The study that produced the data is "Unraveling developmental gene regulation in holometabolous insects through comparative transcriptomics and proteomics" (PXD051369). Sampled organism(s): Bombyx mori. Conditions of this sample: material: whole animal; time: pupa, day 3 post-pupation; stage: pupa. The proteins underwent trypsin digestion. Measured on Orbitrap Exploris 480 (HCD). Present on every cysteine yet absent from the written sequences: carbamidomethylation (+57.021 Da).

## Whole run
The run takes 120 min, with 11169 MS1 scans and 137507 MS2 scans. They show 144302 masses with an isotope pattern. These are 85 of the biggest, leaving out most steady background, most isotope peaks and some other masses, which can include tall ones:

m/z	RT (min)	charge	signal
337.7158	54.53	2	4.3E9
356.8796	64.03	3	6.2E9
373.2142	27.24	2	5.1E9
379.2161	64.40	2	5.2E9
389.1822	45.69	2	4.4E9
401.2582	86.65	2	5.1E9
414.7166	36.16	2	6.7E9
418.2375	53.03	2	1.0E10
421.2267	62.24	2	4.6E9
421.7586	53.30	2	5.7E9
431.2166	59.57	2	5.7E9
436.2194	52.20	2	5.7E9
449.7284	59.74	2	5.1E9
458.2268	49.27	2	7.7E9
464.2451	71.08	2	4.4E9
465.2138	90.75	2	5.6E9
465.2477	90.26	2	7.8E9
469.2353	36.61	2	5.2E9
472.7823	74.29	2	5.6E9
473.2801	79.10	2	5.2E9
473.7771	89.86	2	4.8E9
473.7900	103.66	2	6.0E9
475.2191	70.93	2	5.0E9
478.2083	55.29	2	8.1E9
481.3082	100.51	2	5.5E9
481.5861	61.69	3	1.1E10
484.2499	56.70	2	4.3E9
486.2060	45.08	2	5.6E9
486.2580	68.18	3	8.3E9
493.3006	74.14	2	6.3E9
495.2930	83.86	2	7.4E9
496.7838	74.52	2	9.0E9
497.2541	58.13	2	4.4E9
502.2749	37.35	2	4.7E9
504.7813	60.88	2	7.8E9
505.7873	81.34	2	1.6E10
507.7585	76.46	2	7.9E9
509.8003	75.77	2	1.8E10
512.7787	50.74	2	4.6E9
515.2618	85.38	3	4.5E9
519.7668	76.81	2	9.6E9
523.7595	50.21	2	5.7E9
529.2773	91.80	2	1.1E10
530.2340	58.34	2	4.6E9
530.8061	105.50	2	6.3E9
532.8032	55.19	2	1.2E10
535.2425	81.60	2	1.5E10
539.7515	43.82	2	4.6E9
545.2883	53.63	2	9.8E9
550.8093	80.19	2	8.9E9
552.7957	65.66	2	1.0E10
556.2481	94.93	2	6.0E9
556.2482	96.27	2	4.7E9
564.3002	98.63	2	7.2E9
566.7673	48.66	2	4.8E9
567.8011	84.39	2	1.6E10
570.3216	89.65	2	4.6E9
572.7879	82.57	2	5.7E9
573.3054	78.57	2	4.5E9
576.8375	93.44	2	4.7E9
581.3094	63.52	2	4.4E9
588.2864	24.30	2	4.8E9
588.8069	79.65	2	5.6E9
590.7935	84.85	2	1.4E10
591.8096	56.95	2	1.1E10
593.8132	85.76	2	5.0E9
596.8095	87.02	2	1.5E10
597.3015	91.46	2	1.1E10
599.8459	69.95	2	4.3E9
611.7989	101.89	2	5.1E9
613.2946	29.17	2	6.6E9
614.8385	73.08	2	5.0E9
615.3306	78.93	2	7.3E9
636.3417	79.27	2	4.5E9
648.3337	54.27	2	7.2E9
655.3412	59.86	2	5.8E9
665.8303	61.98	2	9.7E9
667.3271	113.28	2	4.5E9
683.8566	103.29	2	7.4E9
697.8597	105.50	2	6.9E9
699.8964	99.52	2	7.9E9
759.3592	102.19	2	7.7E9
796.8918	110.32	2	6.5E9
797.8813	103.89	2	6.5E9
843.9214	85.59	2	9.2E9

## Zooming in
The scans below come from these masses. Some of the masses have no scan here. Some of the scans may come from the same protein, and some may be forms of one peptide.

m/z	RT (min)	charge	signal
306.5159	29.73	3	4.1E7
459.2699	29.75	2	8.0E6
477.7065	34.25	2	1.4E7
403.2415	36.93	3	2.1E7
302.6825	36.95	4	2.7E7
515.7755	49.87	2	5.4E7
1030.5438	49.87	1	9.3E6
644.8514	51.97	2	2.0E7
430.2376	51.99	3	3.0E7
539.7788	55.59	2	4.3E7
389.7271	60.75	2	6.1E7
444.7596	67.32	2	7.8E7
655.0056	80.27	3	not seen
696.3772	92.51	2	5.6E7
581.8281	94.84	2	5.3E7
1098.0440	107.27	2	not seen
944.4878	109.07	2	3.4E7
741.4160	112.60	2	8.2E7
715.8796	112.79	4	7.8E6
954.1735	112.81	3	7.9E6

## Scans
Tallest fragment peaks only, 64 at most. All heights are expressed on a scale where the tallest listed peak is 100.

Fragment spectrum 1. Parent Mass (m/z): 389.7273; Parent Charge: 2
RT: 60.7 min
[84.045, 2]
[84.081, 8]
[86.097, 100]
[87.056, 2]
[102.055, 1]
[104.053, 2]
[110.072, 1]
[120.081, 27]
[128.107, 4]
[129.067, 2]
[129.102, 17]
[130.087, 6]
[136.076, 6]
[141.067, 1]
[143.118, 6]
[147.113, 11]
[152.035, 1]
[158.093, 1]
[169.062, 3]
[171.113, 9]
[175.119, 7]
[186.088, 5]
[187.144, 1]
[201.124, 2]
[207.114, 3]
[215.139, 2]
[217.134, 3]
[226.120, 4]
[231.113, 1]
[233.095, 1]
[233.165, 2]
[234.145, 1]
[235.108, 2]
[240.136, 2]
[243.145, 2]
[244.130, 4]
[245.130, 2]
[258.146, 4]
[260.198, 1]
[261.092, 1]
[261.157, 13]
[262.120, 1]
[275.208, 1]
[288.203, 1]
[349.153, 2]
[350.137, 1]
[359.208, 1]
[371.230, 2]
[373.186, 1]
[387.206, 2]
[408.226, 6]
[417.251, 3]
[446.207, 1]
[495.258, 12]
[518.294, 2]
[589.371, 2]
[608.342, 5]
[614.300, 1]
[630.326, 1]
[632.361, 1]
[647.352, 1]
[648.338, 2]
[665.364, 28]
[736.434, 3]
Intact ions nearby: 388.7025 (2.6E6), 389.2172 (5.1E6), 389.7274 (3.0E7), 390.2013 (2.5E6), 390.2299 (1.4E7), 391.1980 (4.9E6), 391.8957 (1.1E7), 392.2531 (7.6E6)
Peptide call: IGLSFNK [confident]
From: Uncharacterized protein (A0A8R2AJR0)
Annotation: 84.081 [K-NH3 immonium], 86.097 [L/I immonium], 87.056 [N immonium], 120.081 [F immonium], 129.102 [y1-H2O], 130.087 [y1-NH3], 143.118 [a2], 147.113 [y1], 171.113 [b2], 201.124 [int LS], 207.114 [int SF-CO], 235.108 [int SF], 240.136 [int GLS-H2O], 243.145 [y2-H2O], 244.130 [y2-NH3], 258.146 [int GLS], 261.157 [y2], 262.120 [int FN], 349.153 [int SFN], 371.230 [b4], 408.226 [y3], 495.258 [y4], 518.294 [b5], 608.342 [y5], 647.352 [y6-H2O], 648.338 [y6-NH3], 665.364 [y6]

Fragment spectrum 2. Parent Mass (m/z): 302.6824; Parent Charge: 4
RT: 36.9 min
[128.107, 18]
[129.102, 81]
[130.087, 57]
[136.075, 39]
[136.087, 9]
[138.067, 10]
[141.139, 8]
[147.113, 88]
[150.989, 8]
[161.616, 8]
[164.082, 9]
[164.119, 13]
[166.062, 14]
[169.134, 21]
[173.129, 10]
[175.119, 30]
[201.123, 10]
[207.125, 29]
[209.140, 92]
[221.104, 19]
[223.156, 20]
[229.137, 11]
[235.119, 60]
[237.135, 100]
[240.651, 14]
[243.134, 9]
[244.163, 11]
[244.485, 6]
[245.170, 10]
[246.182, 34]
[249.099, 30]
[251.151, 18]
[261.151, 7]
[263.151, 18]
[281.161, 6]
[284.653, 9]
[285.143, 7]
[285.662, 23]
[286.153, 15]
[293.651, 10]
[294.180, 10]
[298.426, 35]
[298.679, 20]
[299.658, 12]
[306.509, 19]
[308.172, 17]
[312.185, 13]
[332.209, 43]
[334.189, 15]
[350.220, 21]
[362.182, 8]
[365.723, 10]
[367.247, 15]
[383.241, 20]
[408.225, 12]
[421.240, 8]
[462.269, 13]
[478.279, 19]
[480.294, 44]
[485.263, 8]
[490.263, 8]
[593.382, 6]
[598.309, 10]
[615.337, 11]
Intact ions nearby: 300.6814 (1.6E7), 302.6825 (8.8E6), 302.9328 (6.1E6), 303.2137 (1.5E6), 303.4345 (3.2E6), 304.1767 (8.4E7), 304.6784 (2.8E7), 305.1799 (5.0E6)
Peptide call: HVLQHLPHVK [confident]
From: Uncharacterized protein (A0A8R2AJR0)
Annotation: 129.102 [y1-H2O], 130.087 [y1-NH3], 147.113 [y1], 207.125 [int PH-CO], 209.140 [a2], 223.156 [int HL-CO], 235.119 [int PH], 237.135 [b2], 240.651 [y4²⁺], 246.182 [y2], 251.151 [int HL], 298.426 [prec-NH3⁴⁺], 298.679 [prec-NH3⁴⁺+i], 299.658 [b5-NH3²⁺], 308.172 [b5²⁺], 332.209 [b3-H2O], 334.189 [int PHV], 350.220 [b3], 365.723 [y6²⁺], 383.241 [y3], 421.240 [y7-NH3²⁺], 478.279 [b4], 480.294 [y4], 485.263 [int HLPH], 593.382 [y5], 598.309 [b5-NH3], 615.337 [b5]

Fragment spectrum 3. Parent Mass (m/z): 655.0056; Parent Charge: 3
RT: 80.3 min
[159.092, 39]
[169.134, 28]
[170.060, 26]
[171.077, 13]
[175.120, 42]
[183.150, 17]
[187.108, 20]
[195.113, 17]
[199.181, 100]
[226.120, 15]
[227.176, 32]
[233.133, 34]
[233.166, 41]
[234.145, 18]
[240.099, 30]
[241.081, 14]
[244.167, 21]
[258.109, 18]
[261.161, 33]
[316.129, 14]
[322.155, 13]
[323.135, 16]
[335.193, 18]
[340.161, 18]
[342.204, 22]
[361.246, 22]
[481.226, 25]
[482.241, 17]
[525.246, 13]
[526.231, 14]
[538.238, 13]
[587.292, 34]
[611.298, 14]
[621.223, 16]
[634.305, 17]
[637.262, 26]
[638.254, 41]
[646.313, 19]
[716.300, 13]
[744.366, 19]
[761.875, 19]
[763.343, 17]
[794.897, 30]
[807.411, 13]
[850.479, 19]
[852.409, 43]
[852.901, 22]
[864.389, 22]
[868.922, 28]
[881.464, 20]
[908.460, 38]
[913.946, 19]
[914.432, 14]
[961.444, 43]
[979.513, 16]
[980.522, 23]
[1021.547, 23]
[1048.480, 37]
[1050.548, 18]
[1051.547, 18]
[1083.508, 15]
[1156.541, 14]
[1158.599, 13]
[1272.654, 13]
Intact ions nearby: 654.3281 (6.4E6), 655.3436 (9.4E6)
Peptide call: LLDVSYNHITTLEETSK [confident]
From: Uncharacterized protein (A0A8R2AJR0)
Annotation: 159.092 [y3-H2O²⁺], 199.181 [a2], 227.176 [b2], 234.145 [y2], 335.193 [y3], 342.204 [b3], 761.875 [y13²⁺], 807.411 [y7], 868.922 [y15²⁺], 908.460 [y8], 1021.547 [y9], 1158.599 [y10], 1272.654 [y11]

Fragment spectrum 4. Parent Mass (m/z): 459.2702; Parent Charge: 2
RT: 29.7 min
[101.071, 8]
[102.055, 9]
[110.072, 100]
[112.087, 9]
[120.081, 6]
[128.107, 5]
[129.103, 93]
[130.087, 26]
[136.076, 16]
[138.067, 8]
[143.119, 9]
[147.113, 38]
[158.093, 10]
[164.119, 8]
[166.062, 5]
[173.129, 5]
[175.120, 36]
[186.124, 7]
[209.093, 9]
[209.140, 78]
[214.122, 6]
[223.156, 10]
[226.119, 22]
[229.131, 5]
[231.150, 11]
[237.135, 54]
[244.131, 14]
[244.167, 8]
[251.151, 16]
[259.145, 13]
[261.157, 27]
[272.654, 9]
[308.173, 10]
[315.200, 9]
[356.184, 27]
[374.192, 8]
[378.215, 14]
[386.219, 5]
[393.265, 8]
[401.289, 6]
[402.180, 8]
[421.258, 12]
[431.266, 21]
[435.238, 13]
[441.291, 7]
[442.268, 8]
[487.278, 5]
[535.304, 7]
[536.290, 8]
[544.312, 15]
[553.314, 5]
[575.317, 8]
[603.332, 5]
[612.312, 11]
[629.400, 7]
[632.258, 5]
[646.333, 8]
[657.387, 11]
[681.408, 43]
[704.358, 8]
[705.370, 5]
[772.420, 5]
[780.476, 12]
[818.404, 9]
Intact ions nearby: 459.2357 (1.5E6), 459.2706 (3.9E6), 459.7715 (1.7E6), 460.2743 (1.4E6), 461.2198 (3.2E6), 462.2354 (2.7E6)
Peptide call: HVHLGINK [confident]
From: Uncharacterized protein (A0A8R2AJR0)
Annotation: 110.072 [H immonium], 129.103 [y1-H2O], 130.087 [y1-NH3], 147.113 [y1], 209.140 [a2], 223.156 [int HL-CO], 237.135 [b2], 244.131 [y2-NH3], 251.151 [int HL], 261.157 [y2], 272.654 [b5²⁺], 308.173 [int HLG], 356.184 [b3-H2O], 374.192 [b3], 386.219 [b7²⁺], 421.258 [int HLGI], 431.266 [y4], 487.278 [b4], 657.387 [b6], 681.408 [y6], 780.476 [y7]

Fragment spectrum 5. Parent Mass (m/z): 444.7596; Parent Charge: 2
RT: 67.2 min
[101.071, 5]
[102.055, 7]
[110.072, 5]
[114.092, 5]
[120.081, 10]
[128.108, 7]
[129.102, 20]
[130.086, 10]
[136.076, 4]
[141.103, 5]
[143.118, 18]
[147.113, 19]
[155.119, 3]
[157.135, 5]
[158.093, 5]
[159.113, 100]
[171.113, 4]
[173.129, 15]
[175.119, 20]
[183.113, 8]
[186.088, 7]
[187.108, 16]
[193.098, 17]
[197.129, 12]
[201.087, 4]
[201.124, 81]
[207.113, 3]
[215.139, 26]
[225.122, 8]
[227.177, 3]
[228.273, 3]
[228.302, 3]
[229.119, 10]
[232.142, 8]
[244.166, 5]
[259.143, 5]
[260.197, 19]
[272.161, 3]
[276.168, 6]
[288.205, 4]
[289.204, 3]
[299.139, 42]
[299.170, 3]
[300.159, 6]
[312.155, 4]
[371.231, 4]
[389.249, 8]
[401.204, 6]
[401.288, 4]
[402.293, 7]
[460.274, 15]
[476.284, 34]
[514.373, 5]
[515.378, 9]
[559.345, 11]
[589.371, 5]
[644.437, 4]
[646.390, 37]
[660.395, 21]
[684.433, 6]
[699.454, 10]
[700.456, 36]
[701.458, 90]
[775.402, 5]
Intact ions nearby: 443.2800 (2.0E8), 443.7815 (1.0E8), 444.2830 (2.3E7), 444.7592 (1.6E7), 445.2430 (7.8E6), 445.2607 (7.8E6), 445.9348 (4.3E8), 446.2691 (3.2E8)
Peptide call: ELGLSITR [probable]
From: Uncharacterized protein (A0A8R2AJR0)
Annotation: 102.055 [a1], 158.093 [y1-NH3], 175.119 [y1], 215.139 [a2], 225.122 [b2-H2O], 259.143 [y2-NH3], 272.161 [a3], 276.168 [y2], 300.159 [b3], 371.231 [y7-H2O²⁺], 389.249 [y3], 476.284 [y4], 589.371 [y5], 646.390 [y6]

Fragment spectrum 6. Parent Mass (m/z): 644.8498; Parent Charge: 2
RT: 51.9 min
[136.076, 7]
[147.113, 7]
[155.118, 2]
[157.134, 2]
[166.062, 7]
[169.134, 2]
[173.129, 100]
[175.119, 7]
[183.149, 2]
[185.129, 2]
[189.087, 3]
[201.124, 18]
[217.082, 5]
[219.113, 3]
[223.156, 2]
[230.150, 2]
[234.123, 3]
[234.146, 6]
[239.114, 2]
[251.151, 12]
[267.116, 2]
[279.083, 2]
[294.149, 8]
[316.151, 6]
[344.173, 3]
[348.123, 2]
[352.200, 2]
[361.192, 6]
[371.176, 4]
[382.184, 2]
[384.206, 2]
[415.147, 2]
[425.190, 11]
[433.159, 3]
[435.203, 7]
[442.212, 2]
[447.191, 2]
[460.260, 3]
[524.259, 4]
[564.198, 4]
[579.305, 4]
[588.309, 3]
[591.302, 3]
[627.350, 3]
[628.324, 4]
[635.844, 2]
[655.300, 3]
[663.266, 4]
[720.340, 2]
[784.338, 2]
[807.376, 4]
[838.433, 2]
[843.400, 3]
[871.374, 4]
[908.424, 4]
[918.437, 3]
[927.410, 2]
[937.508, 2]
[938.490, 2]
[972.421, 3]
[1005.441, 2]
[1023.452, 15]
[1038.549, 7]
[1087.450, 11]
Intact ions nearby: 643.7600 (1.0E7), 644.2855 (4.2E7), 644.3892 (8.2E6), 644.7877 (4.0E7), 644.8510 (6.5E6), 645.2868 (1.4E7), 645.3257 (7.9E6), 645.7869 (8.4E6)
Peptide call: IHTVNYDLVSK [confident]
From: Uncharacterized protein (A0A8R2AJR0)
Annotation: 136.076 [Y immonium], 147.113 [y1], 223.156 [a2], 234.146 [y2], 251.151 [b2], 352.200 [b3], 579.305 [y10-H2O²⁺], 588.309 [y10²⁺], 635.844 [prec-H2O²⁺], 838.433 [y7], 843.400 [b7], 937.508 [y8], 1038.549 [y9]
Likely interfering peptide: TVDTSEMVMM(+15.99)K, 2+, precursor 644.29. Ions: 201.124 [b2], 294.149 [y2], 316.151 [b3], 425.190 [y3], 524.259 [y4], 655.300 [y5], 784.338 [y6], 871.374 [y7], 972.421 [y8], 1087.450 [y9]

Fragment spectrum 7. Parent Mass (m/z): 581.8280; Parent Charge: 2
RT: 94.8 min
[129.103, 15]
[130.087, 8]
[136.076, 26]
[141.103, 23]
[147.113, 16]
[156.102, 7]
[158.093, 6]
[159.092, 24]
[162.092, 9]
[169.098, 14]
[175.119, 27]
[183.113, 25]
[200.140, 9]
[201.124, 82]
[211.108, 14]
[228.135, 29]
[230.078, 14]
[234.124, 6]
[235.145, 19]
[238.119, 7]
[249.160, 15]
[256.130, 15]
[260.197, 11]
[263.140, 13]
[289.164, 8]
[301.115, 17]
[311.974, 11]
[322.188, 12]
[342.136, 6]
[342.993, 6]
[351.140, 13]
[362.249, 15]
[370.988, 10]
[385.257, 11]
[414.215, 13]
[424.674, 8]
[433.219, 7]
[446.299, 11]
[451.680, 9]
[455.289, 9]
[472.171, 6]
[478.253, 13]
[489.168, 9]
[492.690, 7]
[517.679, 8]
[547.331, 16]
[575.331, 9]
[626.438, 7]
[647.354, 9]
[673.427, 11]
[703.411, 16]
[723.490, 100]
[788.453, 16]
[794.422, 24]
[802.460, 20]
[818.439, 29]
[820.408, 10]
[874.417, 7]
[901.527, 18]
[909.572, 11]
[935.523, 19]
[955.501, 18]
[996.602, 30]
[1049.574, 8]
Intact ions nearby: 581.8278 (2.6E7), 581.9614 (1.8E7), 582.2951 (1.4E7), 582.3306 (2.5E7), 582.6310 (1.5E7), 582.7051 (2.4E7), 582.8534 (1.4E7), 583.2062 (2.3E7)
Peptide call: LNFDNLSVLK [confident]
From: Uncharacterized protein (A0A8R2AJR0)
Annotation: 129.103 [y1-H2O], 130.087 [y1-NH3], 147.113 [y1], 200.140 [a2], 211.108 [b2-NH3], 228.135 [b2], 260.197 [y2], 446.299 [y4], 673.427 [y6], 788.453 [y7], 935.523 [y8], 1049.574 [y9]

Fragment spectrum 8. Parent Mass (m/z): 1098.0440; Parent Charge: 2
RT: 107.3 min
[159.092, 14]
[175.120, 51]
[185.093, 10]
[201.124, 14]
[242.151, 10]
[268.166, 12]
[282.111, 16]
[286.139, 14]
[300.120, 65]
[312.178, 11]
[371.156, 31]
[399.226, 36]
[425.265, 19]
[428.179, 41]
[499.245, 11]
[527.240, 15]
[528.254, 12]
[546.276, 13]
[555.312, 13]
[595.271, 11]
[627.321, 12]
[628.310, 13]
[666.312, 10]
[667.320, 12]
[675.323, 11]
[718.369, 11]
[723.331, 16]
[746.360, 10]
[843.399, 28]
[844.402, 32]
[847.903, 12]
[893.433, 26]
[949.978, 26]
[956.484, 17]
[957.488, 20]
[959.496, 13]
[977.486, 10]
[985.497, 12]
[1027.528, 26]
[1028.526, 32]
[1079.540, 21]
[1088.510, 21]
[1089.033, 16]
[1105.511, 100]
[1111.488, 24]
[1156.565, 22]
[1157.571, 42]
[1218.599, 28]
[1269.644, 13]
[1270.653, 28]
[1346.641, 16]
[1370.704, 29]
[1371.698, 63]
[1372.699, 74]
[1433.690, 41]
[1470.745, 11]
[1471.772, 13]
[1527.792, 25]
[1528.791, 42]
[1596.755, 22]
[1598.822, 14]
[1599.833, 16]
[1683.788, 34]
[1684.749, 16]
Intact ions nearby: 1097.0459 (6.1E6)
Peptide call: IGLDISYSQLPDFAEHSFR [confident]
From: Uncharacterized protein (A0A8R2AJR0)
Annotation: 175.120 [y1], 286.139 [int GLD], 399.226 [b4], 546.276 [y4], 675.323 [y5], 746.360 [y6], 893.433 [y7], 959.496 [b9-H2O], 977.486 [b9], 1089.033 [prec-H2O²⁺], 1105.511 [y9], 1218.599 [y10], 1346.641 [y11], 1433.690 [y12], 1596.755 [y13], 1683.788 [y14]

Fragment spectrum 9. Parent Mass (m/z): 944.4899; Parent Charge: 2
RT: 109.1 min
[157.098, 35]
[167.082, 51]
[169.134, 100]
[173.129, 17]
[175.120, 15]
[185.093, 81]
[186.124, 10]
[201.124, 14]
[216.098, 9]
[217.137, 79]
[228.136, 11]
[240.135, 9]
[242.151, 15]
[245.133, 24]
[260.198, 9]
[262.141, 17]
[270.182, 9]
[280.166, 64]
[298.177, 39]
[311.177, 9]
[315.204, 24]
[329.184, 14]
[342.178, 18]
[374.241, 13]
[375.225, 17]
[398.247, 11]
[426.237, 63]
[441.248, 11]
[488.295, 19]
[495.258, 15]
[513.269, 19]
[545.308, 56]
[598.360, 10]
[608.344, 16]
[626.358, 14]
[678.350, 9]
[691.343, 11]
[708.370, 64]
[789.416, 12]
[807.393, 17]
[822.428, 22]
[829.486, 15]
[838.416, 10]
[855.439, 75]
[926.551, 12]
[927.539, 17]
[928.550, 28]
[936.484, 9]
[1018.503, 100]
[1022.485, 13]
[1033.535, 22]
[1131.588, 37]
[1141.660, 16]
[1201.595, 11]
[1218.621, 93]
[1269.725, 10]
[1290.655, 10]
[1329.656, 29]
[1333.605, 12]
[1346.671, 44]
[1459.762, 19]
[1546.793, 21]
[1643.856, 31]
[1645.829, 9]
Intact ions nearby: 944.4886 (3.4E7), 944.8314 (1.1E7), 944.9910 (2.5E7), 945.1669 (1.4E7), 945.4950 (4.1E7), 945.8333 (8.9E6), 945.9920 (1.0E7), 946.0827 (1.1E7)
Peptide call: LMPSLQSLYFYGNNIK [confident]
From: Uncharacterized protein (A0A8R2AJR0)
Annotation: 157.098 [int PS-CO], 167.082 [int PS-H2O], 173.129 [int SL-CO], 185.093 [int PS], 201.124 [int SL], 216.098 [int QS], 217.137 [a2], 228.136 [int NI], 242.151 [int LQ], 245.133 [b2], 260.198 [y2], 280.166 [int PSL-H2O], 298.177 [int PSL], 329.184 [int SLQ], 342.178 [int NNI], 374.241 [y3], 426.237 [int PSLQ], 513.269 [int PSLQS], 545.308 [y5], 691.343 [y6-NH3], 708.370 [y6], 822.428 [y14²⁺], 838.416 [y7-NH3], 855.439 [y7], 1018.503 [y8], 1033.535 [b9], 1131.588 [y9], 1201.595 [y10-NH3], 1218.621 [y10], 1329.656 [y11-NH3], 1346.671 [y11], 1459.762 [y12], 1546.793 [y13], 1643.856 [y14]

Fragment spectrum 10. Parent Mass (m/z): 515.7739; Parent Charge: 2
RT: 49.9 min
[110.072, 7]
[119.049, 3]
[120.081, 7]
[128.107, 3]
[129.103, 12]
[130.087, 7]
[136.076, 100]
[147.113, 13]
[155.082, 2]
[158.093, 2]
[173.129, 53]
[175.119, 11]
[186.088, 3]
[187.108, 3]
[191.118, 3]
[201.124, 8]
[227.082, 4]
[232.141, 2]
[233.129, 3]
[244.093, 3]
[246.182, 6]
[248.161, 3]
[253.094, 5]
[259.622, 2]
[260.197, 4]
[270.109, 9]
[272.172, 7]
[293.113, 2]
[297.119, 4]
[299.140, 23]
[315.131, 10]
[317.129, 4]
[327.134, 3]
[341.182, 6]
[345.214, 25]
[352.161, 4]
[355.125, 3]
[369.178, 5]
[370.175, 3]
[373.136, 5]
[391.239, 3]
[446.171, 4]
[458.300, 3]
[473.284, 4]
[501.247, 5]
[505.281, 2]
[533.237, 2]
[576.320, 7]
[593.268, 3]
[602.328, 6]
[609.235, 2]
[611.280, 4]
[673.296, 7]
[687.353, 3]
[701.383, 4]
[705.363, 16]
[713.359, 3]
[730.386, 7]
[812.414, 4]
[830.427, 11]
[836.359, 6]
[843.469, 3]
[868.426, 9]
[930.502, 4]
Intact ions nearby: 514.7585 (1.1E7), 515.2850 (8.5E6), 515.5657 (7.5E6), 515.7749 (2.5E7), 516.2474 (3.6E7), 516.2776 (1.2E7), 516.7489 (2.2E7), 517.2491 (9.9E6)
Peptide call: SIENELPTK [probable]
From: Uncharacterized protein (A0A8R2AJR0)
Annotation: 129.103 [y1-H2O], 130.087 [y1-NH3], 147.113 [y1], 173.129 [a2], 201.124 [b2], 248.161 [y2], 345.214 [y3], 355.125 [int ENE-H2O], 373.136 [int ENE], 458.300 [y4], 701.383 [y6], 812.414 [y7-H2O], 830.427 [y7]
Likely interfering peptide: HDVTTGPYGDYYR, 3+, precursor 515.23. Ions: 175.119 [y1], 253.094 [b2], 352.161 [b3], 501.247 [y3], 611.280 [b6], 673.296 [y5], 836.359 [y6]

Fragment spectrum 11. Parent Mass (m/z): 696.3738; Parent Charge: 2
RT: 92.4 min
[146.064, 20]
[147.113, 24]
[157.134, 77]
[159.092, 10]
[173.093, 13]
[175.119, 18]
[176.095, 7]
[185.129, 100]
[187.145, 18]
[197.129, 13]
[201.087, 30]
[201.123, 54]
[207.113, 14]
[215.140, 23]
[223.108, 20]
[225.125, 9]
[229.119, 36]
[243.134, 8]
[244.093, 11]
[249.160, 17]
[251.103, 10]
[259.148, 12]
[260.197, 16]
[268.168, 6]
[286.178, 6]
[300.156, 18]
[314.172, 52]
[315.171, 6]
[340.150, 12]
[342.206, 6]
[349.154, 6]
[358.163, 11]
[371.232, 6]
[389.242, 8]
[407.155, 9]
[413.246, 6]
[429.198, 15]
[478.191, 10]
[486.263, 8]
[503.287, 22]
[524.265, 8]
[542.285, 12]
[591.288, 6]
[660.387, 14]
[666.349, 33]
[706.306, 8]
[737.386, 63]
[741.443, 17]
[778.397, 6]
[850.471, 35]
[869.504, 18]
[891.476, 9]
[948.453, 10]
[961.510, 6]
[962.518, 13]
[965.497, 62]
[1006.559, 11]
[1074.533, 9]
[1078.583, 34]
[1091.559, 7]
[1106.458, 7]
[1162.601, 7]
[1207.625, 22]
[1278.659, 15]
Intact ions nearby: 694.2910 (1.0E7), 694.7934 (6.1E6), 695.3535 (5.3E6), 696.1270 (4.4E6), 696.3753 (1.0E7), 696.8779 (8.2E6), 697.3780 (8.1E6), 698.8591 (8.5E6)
Peptide call: LAELDIAYNELK [confident]
From: Uncharacterized protein (A0A8R2AJR0)
Annotation: 147.113 [y1], 157.134 [a2], 173.093 [int AE-CO], 185.129 [b2], 201.087 [int AE], 201.123 [int LD-CO], 215.140 [int EL-CO], 225.125 [int EL-H2O], 229.119 [int LD], 243.134 [int EL], 244.093 [int NE], 260.197 [y2], 286.178 [a3], 300.156 [int DIA], 314.172 [b3], 340.150 [int ELD-H2O], 342.206 [int LDI], 349.154 [int AYN], 358.163 [int ELD], 371.232 [y3-H2O], 389.242 [y3], 407.155 [int YNE], 429.198 [int AELD], 486.263 [y4-NH3], 503.287 [y4], 542.285 [b5], 666.349 [y5], 737.386 [y6], 850.471 [y7], 965.497 [y8], 1078.583 [y9], 1207.625 [y10], 1278.659 [y11]

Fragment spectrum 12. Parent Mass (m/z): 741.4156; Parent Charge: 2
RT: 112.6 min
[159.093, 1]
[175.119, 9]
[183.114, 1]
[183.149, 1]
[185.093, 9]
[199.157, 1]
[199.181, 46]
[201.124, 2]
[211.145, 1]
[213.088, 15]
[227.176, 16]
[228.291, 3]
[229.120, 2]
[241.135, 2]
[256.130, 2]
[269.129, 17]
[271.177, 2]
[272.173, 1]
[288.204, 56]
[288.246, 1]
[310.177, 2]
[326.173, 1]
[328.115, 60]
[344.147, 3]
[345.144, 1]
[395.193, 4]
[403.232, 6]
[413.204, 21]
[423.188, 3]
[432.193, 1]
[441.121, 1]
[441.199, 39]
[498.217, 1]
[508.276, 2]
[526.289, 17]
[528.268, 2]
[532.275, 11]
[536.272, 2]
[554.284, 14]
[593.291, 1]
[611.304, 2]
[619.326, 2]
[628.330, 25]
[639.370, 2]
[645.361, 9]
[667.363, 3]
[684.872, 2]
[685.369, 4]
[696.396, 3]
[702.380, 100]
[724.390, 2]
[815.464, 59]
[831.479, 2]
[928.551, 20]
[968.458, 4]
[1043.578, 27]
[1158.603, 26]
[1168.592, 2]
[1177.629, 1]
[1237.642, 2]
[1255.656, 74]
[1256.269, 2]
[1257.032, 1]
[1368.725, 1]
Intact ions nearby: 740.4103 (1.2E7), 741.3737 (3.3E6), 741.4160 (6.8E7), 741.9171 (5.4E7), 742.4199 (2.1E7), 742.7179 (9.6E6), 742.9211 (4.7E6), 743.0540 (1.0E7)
Peptide call: ILPDDLLGLEDLR [confident]
From: Uncharacterized protein (A0A8R2AJR0)
Annotation: 175.119 [y1], 183.149 [int LP-CO], 185.093 [int PD-CO], 199.181 [a2], 201.124 [int DL-CO], 211.145 [int LP], 213.088 [int PD], 227.176 [b2], 229.120 [int DL], 271.177 [y2-NH3], 288.204 [y2], 326.173 [int LPD], 328.115 [int PDD], 344.147 [int DDL], 403.232 [y3], 441.199 [int LPDD], 526.289 [a5], 532.275 [y4], 536.272 [b5-H2O], 554.284 [b5], 611.304 [int PDDLLG], 619.326 [y11-H2O²⁺], 628.330 [y11²⁺], 639.370 [a6], 645.361 [y5], 667.363 [b6], 684.872 [y12²⁺], 702.380 [y6], 815.464 [y7], 928.551 [y8], 1043.578 [y9], 1158.603 [y10], 1237.642 [y11-H2O], 1255.656 [y11]

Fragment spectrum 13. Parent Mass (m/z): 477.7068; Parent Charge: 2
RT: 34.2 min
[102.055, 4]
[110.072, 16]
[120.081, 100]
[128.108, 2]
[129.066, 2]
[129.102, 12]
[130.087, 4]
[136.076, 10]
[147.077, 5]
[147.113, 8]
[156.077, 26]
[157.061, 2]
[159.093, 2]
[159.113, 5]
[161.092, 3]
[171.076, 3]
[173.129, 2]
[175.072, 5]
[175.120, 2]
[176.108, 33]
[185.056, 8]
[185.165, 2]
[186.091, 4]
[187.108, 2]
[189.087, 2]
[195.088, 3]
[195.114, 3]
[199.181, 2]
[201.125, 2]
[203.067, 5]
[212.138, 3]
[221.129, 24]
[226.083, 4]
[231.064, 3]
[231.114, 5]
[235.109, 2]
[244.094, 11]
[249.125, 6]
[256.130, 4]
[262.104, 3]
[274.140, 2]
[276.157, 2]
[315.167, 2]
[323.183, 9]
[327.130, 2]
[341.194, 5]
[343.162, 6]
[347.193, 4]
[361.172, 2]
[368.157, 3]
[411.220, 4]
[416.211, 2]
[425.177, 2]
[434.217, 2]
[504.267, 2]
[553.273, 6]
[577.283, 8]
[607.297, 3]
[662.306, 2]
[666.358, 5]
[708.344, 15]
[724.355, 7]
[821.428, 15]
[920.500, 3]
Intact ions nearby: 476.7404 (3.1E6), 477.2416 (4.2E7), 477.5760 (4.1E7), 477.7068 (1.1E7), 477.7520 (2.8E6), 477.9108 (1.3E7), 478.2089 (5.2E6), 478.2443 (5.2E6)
Peptide call: DDFTEAEK [probable]
From: Uncharacterized protein (A0A8R2AJR0)
Annotation: 102.055 [E immonium], 120.081 [F immonium], 129.102 [y1-H2O], 130.087 [y1-NH3], 147.113 [y1], 203.067 [a2], 231.064 [b2], 276.157 [y2], 347.193 [y3], 577.283 [y5], 724.355 [y6]

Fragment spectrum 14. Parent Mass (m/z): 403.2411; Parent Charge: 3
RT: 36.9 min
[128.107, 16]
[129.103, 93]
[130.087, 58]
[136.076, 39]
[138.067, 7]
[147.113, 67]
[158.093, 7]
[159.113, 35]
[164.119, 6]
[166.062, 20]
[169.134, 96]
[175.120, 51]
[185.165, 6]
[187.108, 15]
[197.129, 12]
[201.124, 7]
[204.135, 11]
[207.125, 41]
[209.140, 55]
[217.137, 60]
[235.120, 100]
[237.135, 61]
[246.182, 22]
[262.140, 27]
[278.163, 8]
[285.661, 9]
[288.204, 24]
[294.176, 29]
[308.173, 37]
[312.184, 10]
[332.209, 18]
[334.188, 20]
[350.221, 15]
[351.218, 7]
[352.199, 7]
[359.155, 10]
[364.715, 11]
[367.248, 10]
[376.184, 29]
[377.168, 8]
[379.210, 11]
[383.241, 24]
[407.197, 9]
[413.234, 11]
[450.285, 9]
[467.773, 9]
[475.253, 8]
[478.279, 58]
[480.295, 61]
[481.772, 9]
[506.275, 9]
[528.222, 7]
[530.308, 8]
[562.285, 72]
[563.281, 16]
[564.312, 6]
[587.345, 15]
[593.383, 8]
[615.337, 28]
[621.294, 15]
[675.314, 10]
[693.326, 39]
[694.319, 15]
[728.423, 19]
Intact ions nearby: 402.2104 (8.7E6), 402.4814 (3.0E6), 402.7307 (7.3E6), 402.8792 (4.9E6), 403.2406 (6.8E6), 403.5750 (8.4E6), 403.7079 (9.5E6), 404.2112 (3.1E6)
The same neutral mass as scan 2, in a different charge state and at about the same time. Recurring here: that scan's b4, b5, b5²⁺, y1, y2, y3, y4 and y5.
Peptide call: HVLQHLPHVK [confident]
From: Uncharacterized protein (A0A8R2AJR0)
Annotation: 129.103 [y1-H2O], 130.087 [y1-NH3], 147.113 [y1], 209.140 [a2], 237.135 [b2], 246.182 [y2], 308.173 [b5²⁺], 332.209 [b3-H2O], 334.188 [int PHV], 350.221 [b3], 364.715 [b6²⁺], 379.210 [int LQH], 383.241 [y3], 450.285 [a4], 478.279 [b4], 480.295 [y4], 481.772 [b8²⁺], 587.345 [a5], 593.383 [y5], 615.337 [b5], 728.423 [b6]

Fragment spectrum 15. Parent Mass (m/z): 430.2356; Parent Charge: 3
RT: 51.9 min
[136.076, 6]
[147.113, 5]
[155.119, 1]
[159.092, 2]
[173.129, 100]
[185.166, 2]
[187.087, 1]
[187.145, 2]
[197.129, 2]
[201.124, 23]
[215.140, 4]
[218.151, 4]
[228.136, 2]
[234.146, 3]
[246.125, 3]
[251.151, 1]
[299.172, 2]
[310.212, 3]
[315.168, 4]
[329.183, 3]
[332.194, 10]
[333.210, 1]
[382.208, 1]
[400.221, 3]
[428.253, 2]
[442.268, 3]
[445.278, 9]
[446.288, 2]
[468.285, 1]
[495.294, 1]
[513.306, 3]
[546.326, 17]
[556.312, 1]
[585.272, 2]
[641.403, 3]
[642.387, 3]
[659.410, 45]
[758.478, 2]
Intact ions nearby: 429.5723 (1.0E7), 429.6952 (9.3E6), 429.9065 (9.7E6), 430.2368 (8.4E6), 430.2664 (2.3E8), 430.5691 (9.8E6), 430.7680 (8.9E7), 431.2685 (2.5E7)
Same neutral mass as scan 6, at another charge and at about the same time. Shared peaks include that scan's b2, y1 and y2.
Peptide call: IHTVNYDLVSK [probable]
From: Uncharacterized protein (A0A8R2AJR0)
Annotation: 136.076 [Y immonium], 147.113 [y1], 215.140 [y4-NH3²⁺], 234.146 [y2], 251.151 [b2], 333.210 [y3]
Likely interfering peptide: TVLTLNAK, 2+, precursor 430.27. Ions: 201.124 [b2], 218.151 [y2], 332.194 [y3], 445.278 [y4], 546.326 [y5], 659.410 [y6], 758.478 [y7]

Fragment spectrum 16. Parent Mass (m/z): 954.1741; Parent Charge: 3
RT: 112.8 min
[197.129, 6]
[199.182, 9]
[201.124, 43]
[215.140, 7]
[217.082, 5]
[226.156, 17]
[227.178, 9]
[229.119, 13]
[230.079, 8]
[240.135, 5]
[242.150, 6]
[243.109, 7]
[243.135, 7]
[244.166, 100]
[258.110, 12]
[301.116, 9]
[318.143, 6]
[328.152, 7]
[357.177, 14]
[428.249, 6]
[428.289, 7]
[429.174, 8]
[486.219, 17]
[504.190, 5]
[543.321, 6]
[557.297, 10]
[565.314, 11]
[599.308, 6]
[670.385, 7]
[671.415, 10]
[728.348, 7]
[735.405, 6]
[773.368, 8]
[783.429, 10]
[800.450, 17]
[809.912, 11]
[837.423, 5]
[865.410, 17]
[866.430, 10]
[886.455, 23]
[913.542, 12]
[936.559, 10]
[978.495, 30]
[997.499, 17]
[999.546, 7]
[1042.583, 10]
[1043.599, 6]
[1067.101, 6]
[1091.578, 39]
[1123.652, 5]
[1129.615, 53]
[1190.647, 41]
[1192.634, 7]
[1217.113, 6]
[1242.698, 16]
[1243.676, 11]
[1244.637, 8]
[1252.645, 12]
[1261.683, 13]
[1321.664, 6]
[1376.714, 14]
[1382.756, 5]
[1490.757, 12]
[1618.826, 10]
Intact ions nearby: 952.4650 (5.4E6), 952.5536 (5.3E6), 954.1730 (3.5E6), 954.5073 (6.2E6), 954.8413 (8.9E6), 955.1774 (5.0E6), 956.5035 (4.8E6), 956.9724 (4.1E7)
Peptide call: DIQELEHLLVADNQISEIEKDALPK [confident]
From: Uncharacterized protein (A0A8R2AJR0)
Annotation: 199.182 [int LL-CO], 201.124 [a2], 215.140 [int EL-CO], 217.082 [int SE], 226.156 [y2-H2O], 227.178 [int LL], 229.119 [b2], 230.079 [int DN], 242.150 [int IQ], 243.109 [int NQ], 243.135 [int EL], 244.166 [y2], 258.110 [int QE], 301.116 [int ADN], 357.177 [b3], 428.289 [y4], 429.174 [int ADNQ], 486.219 [b4], 543.321 [y5], 565.314 [y10²⁺], 599.308 [b5], 671.415 [y6], 728.348 [b6], 783.429 [y7-NH3], 800.450 [y7], 809.912 [b14²⁺], 865.410 [b7], 913.542 [y8], 978.495 [b8], 1042.583 [y9], 1091.578 [b9], 1129.615 [y10], 1190.647 [b10], 1217.113 [b21²⁺], 1242.698 [y11], 1243.676 [b11-H2O], 1252.645 [b22²⁺], 1261.683 [b11], 1376.714 [b12], 1490.757 [b13], 1618.826 [b14]

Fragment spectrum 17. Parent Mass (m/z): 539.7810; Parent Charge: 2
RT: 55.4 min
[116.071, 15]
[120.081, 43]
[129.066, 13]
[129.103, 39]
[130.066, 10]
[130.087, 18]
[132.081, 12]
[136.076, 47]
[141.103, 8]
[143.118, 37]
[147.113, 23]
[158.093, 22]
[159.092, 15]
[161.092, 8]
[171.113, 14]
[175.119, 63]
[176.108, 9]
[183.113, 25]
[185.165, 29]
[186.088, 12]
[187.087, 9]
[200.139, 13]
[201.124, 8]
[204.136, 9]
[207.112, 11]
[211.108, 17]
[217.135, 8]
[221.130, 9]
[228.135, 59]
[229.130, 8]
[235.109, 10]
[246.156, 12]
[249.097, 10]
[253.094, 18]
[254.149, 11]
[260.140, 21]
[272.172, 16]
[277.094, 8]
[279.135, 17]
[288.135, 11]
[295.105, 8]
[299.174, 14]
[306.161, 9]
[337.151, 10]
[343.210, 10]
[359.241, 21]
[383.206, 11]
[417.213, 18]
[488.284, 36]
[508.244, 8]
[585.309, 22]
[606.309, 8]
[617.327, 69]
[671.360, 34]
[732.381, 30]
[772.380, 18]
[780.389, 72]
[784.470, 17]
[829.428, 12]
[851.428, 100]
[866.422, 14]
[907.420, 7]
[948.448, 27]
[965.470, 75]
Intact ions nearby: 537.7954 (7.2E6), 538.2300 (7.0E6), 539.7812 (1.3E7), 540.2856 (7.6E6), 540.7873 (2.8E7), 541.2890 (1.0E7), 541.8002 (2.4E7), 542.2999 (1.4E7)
Peptide call: INAYEEIAR [confident]
From: Uncharacterized protein (A0A8R2AJR0)
Annotation: 136.076 [Y immonium], 158.093 [y1-NH3], 175.119 [y1], 186.088 [int NA], 200.139 [a2], 207.112 [int AY-CO], 211.108 [b2-NH3], 228.135 [b2], 229.130 [y2-NH3], 235.109 [int AY], 246.156 [y2], 299.174 [b3], 359.241 [y3], 417.213 [y7-H2O²⁺], 488.284 [y4], 617.327 [y5], 780.389 [y6], 851.428 [y7], 948.448 [y8-NH3], 965.470 [y8]

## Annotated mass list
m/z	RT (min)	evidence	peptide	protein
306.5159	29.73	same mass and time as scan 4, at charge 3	HVHLGINK	Uncharacterized protein (A0A8R2AJR0)
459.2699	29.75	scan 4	HVHLGINK	Uncharacterized protein (A0A8R2AJR0)
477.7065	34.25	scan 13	DDFTEAEK	Uncharacterized protein (A0A8R2AJR0)
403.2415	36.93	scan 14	HVLQHLPHVK	Uncharacterized protein (A0A8R2AJR0)
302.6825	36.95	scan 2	HVLQHLPHVK	Uncharacterized protein (A0A8R2AJR0)
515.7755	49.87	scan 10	SIENELPTK	Uncharacterized protein (A0A8R2AJR0)
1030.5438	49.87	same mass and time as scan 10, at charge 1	SIENELPTK	Uncharacterized protein (A0A8R2AJR0)
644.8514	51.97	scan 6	IHTVNYDLVSK	Uncharacterized protein (A0A8R2AJR0)
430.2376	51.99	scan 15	IHTVNYDLVSK	Uncharacterized protein (A0A8R2AJR0)
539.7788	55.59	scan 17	INAYEEIAR	Uncharacterized protein (A0A8R2AJR0)
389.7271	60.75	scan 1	IGLSFNK	Uncharacterized protein (A0A8R2AJR0)
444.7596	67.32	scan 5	ELGLSITR	Uncharacterized protein (A0A8R2AJR0)
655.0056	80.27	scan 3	LLDVSYNHITTLEETSK	Uncharacterized protein (A0A8R2AJR0)
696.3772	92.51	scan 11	LAELDIAYNELK	Uncharacterized protein (A0A8R2AJR0)
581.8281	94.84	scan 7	LNFDNLSVLK	Uncharacterized protein (A0A8R2AJR0)
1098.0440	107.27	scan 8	IGLDISYSQLPDFAEHSFR	Uncharacterized protein (A0A8R2AJR0)
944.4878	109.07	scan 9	LMPSLQSLYFYGNNIK	Uncharacterized protein (A0A8R2AJR0)
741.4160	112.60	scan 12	ILPDDLLGLEDLR	Uncharacterized protein (A0A8R2AJR0)
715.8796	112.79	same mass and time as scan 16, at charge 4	DIQELEHLLVADNQISEIEKDALPK	Uncharacterized protein (A0A8R2AJR0)
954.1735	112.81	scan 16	DIQELEHLLVADNQISEIEKDALPK	Uncharacterized protein (A0A8R2AJR0)

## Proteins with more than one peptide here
- Scans 1, 2, 3, 4, 5, 6, 7, 8, 9, 10, 11, 12, 13, 14, 15, 16 and 17: 15 peptides of Uncharacterized protein (A0A8R2AJR0). These scans cover residues 56-64, 76-102, 105-114, 140-149, 168-192, 196-203, 229-237, 260-275, 290-296, 303-322, 421-450 and 489-499 of its 670 residues.